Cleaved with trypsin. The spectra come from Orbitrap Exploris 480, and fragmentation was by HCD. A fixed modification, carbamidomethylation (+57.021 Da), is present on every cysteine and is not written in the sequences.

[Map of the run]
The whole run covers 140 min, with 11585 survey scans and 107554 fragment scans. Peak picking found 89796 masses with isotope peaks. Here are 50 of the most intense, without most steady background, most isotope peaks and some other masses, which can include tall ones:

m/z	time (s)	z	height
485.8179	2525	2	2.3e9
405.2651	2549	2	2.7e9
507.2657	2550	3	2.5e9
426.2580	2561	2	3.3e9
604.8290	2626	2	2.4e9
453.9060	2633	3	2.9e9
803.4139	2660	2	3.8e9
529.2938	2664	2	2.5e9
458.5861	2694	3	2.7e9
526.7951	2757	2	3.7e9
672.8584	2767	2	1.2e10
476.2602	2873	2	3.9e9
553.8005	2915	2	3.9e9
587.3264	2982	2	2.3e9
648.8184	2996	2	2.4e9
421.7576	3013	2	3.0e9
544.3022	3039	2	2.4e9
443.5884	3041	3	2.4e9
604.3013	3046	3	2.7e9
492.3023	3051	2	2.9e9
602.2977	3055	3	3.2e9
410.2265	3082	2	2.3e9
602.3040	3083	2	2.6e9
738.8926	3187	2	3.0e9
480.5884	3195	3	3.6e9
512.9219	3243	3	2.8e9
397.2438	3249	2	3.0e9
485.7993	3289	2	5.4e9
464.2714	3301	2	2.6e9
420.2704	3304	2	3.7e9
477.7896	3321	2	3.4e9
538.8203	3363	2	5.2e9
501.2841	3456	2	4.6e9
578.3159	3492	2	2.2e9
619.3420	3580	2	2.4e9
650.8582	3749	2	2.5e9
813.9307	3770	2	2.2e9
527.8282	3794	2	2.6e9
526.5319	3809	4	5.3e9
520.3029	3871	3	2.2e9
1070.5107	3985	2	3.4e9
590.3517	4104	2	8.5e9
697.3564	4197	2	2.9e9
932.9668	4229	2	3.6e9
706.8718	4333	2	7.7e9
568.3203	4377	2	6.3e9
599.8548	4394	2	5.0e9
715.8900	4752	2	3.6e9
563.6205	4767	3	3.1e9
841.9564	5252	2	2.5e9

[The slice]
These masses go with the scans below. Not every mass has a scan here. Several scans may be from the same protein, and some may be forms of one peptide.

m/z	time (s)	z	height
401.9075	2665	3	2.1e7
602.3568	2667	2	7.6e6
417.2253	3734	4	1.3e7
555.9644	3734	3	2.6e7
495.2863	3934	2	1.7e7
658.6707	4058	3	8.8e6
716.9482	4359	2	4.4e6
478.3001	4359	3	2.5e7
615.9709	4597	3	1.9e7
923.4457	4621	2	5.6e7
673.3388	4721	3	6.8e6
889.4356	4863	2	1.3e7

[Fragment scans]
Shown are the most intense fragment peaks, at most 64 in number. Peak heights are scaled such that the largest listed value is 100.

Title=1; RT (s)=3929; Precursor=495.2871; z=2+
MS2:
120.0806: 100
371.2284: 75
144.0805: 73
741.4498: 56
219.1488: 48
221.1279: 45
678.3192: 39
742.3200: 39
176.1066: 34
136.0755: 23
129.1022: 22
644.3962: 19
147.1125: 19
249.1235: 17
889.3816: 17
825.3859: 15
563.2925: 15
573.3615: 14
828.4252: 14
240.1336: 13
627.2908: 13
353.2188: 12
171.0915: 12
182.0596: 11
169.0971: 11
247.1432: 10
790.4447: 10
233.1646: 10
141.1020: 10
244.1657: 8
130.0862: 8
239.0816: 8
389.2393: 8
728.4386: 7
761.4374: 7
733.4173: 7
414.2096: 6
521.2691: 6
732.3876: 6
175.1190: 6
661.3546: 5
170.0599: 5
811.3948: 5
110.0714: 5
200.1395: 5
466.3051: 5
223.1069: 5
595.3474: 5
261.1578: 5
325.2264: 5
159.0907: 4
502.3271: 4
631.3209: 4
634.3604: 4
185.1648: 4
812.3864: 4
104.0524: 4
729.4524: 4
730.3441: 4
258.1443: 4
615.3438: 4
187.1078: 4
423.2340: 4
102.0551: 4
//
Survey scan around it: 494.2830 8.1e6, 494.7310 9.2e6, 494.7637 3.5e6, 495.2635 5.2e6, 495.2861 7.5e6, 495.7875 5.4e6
Matched peaks: y1 +K 147.1125; y3 +LE 389.2393; y4 +I 502.3271; y5 +A 573.3615; y6 +A 644.3962; y7 +P 741.4498; y7(2+) 371.2284; b2 +FT 249.1235; y1-H2O 129.1022; y1-NH3 130.0862; y2-H2O 258.1443; a2 221.1279; int PAA 240.1336; int PAAI 353.2188; int PAAIL 466.3051; int PAAILE 595.3474; imm E 102.0551; imm F 120.0806
Matches:
  FTPAAILEK (prob. 99%)
From: Acetyl-CoA synthetase (DWX27_22210, A0A3E4KXC3, Bacteroides intestinalis)
Likely co-fragmented peptide: VFDGM(ox)TFR/2 at m/z 494.73, with y1 175.1190; b2 247.1432; y3 423.2340; y5 627.2908; y6 742.3200; y7 889.3816

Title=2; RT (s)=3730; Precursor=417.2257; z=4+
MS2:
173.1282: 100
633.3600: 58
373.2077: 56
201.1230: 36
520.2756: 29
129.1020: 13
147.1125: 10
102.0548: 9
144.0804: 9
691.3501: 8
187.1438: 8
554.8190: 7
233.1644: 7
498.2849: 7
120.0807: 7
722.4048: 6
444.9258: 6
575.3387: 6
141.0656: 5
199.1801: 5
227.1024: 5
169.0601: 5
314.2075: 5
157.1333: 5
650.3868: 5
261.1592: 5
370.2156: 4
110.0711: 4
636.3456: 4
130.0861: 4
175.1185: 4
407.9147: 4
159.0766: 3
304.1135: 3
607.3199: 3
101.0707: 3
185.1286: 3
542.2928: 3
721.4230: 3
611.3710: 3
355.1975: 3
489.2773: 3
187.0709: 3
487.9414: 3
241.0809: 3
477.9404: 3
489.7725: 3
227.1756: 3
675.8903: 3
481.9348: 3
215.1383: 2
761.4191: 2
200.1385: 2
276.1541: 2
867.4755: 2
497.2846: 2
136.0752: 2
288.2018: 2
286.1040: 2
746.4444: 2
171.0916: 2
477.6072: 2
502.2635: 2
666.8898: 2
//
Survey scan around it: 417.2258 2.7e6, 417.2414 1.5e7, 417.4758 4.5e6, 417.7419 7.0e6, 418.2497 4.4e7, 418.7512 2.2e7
Matched peaks: y1 +K 147.1125; y4 +NHV 497.2846; y7 +ELQ 867.4755; y8(2+) +K 498.2849; y9(2+) +I 554.8190; y9(3+) 370.2156; y10(2+) +L 611.3710; y10(3+) 407.9147; y11(2+) +E 675.8903; b2 +EG 187.0709; y1-H2O 129.1020; y1-NH3 130.0861; y8-H2O(2+) 489.2773; y8-NH3(2+) 489.7725; y11-H2O(2+) 666.8898; b2-H2O 169.0601; a1 102.0548; a2 159.0766; imm Q 101.0707; imm H 110.0711
Matches:
  EGEELIKELQNHVK (prob. 90%)
From: Acetyl-CoA synthetase (DWX27_22210, A0A3E4KXC3, Bacteroides intestinalis)

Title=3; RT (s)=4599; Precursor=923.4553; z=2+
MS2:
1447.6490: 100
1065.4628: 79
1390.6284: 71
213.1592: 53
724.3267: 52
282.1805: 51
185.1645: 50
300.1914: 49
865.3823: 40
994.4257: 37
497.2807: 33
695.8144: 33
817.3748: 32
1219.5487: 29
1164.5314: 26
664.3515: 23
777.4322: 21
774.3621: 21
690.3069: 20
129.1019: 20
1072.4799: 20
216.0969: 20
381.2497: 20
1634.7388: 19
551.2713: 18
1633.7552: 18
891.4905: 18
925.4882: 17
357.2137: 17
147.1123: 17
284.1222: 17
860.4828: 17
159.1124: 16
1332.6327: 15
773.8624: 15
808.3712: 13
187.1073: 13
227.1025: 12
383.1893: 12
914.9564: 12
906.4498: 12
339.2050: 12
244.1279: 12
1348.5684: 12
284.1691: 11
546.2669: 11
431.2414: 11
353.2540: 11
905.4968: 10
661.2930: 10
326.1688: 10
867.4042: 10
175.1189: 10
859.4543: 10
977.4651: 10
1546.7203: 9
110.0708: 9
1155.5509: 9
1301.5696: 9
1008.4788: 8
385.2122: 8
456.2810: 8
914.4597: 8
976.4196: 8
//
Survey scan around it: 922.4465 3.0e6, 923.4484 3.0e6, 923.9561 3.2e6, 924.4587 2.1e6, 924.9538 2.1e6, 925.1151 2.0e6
Matched peaks: y1 +K 147.1123; y2 +H 284.1691; y3 +F 431.2414; y4 +D 546.2669; y5 +D 661.2930; y7 +GF 865.3823; y8 +E 994.4257; y9 +A 1065.4628; y10 +V 1164.5314; y12 +PE 1390.6284; y12(2+) 695.8144; y13 +G 1447.6490; y13(2+) 724.3267; y14 +V 1546.7203; y14(2+) 773.8624; y15 +S 1633.7552; y15(2+) 817.3748; b2 +LV 213.1592; b3 +S 300.1914; b5 +VG 456.2810; y1-H2O 129.1019; y8-H2O 976.4196; b3-H2O 282.1805; b4-H2O 381.2497; a2 185.1645; int VS-CO 159.1124; int VS 187.1073; int PE 227.1025; int SVG 244.1279; int GPE 284.1222; int PEV 326.1688; int VGPE 383.1893; imm H 110.0708; y14(2+) M+1 774.3621
Matches:
  LVSVGPEVAEGFDDFHK (prob. 99%)
From: Acetyl-CoA synthetase (DWX27_22210, A0A3E4KXC3, Bacteroides intestinalis)

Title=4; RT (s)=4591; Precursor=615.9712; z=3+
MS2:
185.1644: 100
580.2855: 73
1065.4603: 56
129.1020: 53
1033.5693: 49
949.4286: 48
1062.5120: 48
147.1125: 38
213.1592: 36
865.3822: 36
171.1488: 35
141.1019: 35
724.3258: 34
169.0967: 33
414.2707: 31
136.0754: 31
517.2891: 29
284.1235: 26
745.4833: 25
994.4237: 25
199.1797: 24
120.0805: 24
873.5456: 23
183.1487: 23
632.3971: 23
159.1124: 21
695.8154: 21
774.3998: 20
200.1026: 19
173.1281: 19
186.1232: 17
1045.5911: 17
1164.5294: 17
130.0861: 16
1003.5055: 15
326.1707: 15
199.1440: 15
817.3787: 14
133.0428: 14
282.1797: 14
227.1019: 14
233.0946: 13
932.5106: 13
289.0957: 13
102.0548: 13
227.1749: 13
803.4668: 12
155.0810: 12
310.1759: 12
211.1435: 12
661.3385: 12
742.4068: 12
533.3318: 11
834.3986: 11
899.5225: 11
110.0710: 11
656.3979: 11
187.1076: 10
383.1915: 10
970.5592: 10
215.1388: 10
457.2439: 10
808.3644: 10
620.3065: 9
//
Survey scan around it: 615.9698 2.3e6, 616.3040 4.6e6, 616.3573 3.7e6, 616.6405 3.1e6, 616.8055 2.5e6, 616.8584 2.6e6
The same neutral mass as scan 3, in a different charge state and at about the same time. Shared peaks include that scan's y1, y7, y8, y9, y10, y12(2+), y13(2+) and y15(2+).
Matched peaks: y1 +K 147.1125; y6 808.3644; y7 +G 865.3822; y8 +E 994.4237; y9 +A 1065.4603; y10 +V 1164.5294; y12(2+) +PE 695.8154; y13(2+) +G 724.3258; y15(2+) +SV 817.3787; b2 +LV 213.1592; y1-H2O 129.1020; y1-NH3 130.0861; b3-H2O 282.1797; a2 185.1644; int GPE 284.1235; int PEV 326.1707; int VGPE 383.1915; imm E 102.0548; imm H 110.0710; imm F 120.0805
Matches:
  LVSVGPEVAEGFDDFHK (prob. 99%)
From: Acetyl-CoA synthetase (DWX27_22210, A0A3E4KXC3, Bacteroides intestinalis)
Likely co-fragmented peptide: APLDDVYFYK/2 at m/z 615.80, with b2 169.0967; y2 310.1759; y3 457.2439; y4 620.3065; y6 834.3986; y7 949.4286; y8 1062.5120

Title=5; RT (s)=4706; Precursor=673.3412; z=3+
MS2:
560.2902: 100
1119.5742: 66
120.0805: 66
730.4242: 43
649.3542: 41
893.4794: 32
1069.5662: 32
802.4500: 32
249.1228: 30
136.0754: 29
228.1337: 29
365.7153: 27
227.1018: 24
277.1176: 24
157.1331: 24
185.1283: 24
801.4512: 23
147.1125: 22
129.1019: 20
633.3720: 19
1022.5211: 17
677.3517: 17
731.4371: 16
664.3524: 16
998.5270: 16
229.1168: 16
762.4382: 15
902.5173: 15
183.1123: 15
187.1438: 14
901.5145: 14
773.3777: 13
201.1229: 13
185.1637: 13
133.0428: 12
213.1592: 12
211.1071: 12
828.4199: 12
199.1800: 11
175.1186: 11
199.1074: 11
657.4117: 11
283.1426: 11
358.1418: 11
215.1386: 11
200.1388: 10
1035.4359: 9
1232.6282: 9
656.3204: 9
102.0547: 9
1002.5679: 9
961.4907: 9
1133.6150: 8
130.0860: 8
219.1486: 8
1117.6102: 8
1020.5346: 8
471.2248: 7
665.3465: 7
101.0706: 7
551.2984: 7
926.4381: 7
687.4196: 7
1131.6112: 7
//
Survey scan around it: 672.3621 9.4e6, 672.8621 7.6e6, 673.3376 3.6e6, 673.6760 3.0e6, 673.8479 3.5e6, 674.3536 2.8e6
Matched peaks: y1 +R 175.1186; y5 633.3720; y6 +P 730.4242; y6(2+) 365.7153; y8 +CA 961.4907; b8-H2O 926.4381; imm Q 101.0706; imm F 120.0805; imm C(cam) 133.0428; imm Y 136.0754
Matches:
  IQDYHVTSLCAPPTIFR (prob. 90%)
From: Acetyl-CoA synthetase (DWX27_22210, A0A3E4KXC3, Bacteroides intestinalis)
Likely co-fragmented peptide: INPEMLPYLEK/2 at m/z 673.85, with y1 147.1125; b2 228.1337; y5 649.3542; y6 762.4382; y7 893.4794; y8 1022.5211; y9 1119.5742

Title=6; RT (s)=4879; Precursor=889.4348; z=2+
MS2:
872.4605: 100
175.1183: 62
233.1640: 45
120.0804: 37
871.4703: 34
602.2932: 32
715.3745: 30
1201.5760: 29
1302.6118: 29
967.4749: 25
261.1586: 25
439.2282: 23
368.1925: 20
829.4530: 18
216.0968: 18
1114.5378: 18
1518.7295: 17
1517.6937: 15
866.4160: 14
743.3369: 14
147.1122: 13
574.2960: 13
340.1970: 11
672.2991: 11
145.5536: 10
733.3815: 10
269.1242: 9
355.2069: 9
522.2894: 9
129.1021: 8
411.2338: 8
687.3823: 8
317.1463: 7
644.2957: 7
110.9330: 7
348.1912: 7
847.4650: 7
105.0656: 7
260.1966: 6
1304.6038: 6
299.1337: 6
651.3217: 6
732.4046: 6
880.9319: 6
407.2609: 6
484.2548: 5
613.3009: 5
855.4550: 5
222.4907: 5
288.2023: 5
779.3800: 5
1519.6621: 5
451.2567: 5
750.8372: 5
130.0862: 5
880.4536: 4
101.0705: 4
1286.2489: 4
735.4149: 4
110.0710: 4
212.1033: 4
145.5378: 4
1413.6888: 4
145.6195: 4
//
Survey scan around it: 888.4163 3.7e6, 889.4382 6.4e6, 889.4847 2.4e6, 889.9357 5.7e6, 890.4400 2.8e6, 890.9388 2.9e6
Matched peaks: y1 +K 147.1122; y2 +I 260.1966; y3 +F 407.2609; y4 +D 522.2894; y6 +QE 779.3800; y7 +S 866.4160; y8 +T 967.4749; y9 +F 1114.5378; y10 +S 1201.5760; y11 +T 1302.6118; y13 +SQ 1517.6937; b2 +FL 261.1586; b3 +S 348.1912; y1-H2O 129.1021; y1-NH3 130.0862; y13-NH3(2+) 750.8372; a2 233.1640; precursor-NH3(2+) 880.9319; int SQT-H2O 299.1337; int SQT 317.1463; imm Q 101.0705; imm F 120.0804
Matches:
  FLSQTSFTSQEDFIK (prob. 99%)
From: Acetyl-CoA synthetase (DWX27_22210, A0A3E4KXC3, Bacteroides intestinalis)

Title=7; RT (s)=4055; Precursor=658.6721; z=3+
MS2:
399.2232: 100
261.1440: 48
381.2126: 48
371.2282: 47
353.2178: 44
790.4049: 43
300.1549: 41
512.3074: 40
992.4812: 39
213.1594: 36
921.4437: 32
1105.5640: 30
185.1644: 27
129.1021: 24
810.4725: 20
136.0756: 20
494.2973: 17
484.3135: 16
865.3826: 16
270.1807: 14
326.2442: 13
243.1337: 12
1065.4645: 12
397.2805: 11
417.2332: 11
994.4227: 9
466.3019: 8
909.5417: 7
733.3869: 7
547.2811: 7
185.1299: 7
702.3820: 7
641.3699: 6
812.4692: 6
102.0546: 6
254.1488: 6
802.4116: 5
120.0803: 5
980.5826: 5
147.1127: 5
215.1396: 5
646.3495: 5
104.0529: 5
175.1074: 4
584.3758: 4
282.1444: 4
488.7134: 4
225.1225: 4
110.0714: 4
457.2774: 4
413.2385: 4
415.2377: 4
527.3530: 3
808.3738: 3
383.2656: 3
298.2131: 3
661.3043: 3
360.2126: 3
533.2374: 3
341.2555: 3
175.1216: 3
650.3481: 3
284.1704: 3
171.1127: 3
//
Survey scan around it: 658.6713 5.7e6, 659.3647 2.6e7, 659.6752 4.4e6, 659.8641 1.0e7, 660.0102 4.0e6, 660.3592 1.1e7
Compared with scan 3, the neutral mass is about 128.10 Da heavier. Recurring here: scan 3's y1, y2, y5, y7, y8 and y9. Shifted by that mass: that scan's b2 to 341.2555 (b3 here), b5 to 584.3758 (b6 here).
Matched peaks: y1 +K 147.1127; y2 +H 284.1704; y5 +DDF 661.3043; y6 +F 808.3738; y7 +G 865.3826; y8 +E 994.4227; y9 +A 1065.4645; y9(2+) 533.2374; b3 +KLV 341.2555; b5 +SV 527.3530; b6 +G 584.3758; b8 +PE 810.4725; b9 +V 909.5417; b10 +A 980.5826; y1-H2O 129.1021; y8-H2O(2+) 488.7134; imm E 102.0546; imm H 110.0714; imm F 120.0803
Matches:
  KLVSVGPEVAEGFDDFHK (prob. 90%)
From: Acetyl-CoA synthetase (DWX27_22210, A0A3E4KXC3, Bacteroides intestinalis)
Likely co-fragmented peptide: VIIAMGSVTEAAR/2 at m/z 659.36, with b2 213.1594; b3 326.2442; b4 397.2805; y5 547.2811; y6 646.3495; y7 733.3869; y8 790.4049; y9 921.4437; y10 992.4812; y11 1105.5640

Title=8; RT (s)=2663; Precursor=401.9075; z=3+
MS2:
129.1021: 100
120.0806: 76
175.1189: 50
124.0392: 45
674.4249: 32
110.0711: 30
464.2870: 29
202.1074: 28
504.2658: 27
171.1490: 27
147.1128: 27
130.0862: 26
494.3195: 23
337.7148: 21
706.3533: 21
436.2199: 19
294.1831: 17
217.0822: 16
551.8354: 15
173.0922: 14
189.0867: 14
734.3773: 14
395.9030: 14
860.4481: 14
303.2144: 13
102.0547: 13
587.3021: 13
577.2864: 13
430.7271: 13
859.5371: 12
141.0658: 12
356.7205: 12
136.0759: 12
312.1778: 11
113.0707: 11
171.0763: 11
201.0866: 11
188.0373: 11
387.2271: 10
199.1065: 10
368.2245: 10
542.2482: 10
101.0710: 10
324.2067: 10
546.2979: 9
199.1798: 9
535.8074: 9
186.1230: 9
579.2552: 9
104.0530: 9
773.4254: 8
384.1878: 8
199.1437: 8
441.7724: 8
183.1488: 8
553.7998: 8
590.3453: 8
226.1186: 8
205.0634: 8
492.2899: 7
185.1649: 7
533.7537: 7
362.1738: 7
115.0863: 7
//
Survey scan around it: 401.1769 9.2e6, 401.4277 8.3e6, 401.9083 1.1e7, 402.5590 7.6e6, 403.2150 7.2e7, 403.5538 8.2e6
Matched peaks: y1 +K 147.1128; y2 +F 294.1831; y4 +GL 464.2870; y6 +PL 674.4249; y6(2+) 337.7148; y8 +GK 859.5371; y9(2+) +K 494.3195; y10(2+) +D 551.8354; y10(3+) 368.2245; b2 +TD 217.0822; b3(2+) +K 173.0922; y1-H2O 129.1021; y1-NH3 130.0862; b4-H2O 384.1878; a2 189.0867; precursor-H2O(3+) 395.9030; imm F 120.0806
Matches:
  TDKGKPLGLFK (prob. 99%)
From: Acetyl-CoA synthetase (DWX27_22210, A0A3E4KXC3, Bacteroides intestinalis)

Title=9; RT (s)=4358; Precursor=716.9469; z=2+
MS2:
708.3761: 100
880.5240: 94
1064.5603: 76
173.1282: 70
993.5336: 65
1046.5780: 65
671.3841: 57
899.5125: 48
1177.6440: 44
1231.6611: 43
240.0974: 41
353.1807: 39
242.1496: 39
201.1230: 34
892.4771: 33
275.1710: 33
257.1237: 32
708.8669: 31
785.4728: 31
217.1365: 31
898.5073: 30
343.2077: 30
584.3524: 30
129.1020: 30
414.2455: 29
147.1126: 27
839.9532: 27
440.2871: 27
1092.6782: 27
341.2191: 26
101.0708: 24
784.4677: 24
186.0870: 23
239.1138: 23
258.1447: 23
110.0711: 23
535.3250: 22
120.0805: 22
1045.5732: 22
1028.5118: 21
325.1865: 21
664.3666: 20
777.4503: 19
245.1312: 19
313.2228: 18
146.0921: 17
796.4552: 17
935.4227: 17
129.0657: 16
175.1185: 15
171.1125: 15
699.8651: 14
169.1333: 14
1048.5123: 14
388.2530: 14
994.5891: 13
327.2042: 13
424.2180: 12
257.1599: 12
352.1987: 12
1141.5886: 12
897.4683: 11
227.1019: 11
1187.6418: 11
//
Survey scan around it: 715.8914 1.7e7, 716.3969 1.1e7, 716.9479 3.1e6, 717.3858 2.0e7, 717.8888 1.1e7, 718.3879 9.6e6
Matched peaks: y1 +K 147.1126; y8 880.5240; y10 +VI 1092.6782; b2 +LG 171.1125; b3 +A 242.1496; b4 +V 341.2191; b5 +V 440.2871; y1-H2O 129.1020; a4 313.2228; imm H 110.0711
Matches:
  LGAVVIPATHLLTK (prob. 90%)
From: Acetyl-CoA synthetase (DWX27_22210, A0A3E4KXC3, Bacteroides intestinalis)
Likely co-fragmented peptide: QQIATDIEFIQK/2 at m/z 717.39, with b2 257.1237; y2 275.1710; y3 388.2530; y4 535.3250; y5 664.3666; y6 777.4503; y7 892.4771; y9 1064.5603; y10 1177.6440

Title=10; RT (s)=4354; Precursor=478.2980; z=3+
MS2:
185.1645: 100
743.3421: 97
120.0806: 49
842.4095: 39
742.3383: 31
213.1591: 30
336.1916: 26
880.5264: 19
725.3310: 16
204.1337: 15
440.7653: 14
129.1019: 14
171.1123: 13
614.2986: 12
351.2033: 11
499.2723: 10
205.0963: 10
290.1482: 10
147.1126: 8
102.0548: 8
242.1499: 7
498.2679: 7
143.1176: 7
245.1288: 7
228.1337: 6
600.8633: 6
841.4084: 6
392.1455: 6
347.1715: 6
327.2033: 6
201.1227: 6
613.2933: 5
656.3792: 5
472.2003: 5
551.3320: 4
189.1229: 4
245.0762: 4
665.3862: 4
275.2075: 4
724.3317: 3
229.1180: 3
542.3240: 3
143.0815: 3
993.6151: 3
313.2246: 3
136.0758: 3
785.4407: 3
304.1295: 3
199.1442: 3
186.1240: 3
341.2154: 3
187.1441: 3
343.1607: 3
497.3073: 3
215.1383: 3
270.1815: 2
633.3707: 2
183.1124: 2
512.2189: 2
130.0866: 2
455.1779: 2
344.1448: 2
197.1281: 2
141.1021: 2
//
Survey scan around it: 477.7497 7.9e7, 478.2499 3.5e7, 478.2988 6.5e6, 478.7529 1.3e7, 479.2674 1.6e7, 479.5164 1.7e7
The same neutral mass as scan 9, at another charge and at about the same time. The peaks in common include that scan's b2, b3, b4, y1 and y8.
Matched peaks: y1 +K 147.1126; y8 880.5264; y8(2+) 440.7653; y9 +I 993.6151; y9(2+) 497.3073; b2 +LG 171.1123; b3 +A 242.1499; b4 +V 341.2154; y1-H2O 129.1019; y1-NH3 130.0866; a2 143.1176; a4 313.2246
Matches:
  LGAVVIPATHLLTK (prob. 90%)
From: Acetyl-CoA synthetase (DWX27_22210, A0A3E4KXC3, Bacteroides intestinalis)
Likely co-fragmented peptide: LVEDFFGK/2 at m/z 477.75, with y2 204.1337; b2 213.1591; y3 351.2033; y4 498.2679; y5 613.2933; y6 742.3383; y7 841.4084

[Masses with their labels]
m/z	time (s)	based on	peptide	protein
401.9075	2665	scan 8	TDKGKPLGLFK	Acetyl-CoA synthetase (A0A3E4KXC3)
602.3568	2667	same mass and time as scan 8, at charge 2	TDKGKPLGLFK	Acetyl-CoA synthetase (A0A3E4KXC3)
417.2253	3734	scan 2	EGEELIKELQNHVK	Acetyl-CoA synthetase (A0A3E4KXC3)
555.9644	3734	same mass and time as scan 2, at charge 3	EGEELIKELQNHVK	Acetyl-CoA synthetase (A0A3E4KXC3)
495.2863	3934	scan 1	FTPAAILEK	Acetyl-CoA synthetase (A0A3E4KXC3)
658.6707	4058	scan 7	KLVSVGPEVAEGFDDFHK	Acetyl-CoA synthetase (A0A3E4KXC3)
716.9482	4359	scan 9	LGAVVIPATHLLTK	Acetyl-CoA synthetase (A0A3E4KXC3)
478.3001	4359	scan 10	LGAVVIPATHLLTK	Acetyl-CoA synthetase (A0A3E4KXC3)
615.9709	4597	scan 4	LVSVGPEVAEGFDDFHK	Acetyl-CoA synthetase (A0A3E4KXC3)
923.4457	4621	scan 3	LVSVGPEVAEGFDDFHK	Acetyl-CoA synthetase (A0A3E4KXC3)
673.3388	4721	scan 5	IQDYHVTSLCAPPTIFR	Acetyl-CoA synthetase (A0A3E4KXC3)
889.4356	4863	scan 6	FLSQTSFTSQEDFIK	Acetyl-CoA synthetase (A0A3E4KXC3)

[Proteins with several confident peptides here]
- Scans 1, 2, 3, 4, 5, 6, 7, 8, 9 and 10: 8 peptides of Acetyl-CoA synthetase (DWX27_22210, A0A3E4KXC3, Bacteroides intestinalis). These scans cover residues 5-19, 108-121, 160-177, 273-298, 396-406 and 501-514 of its 551 residues.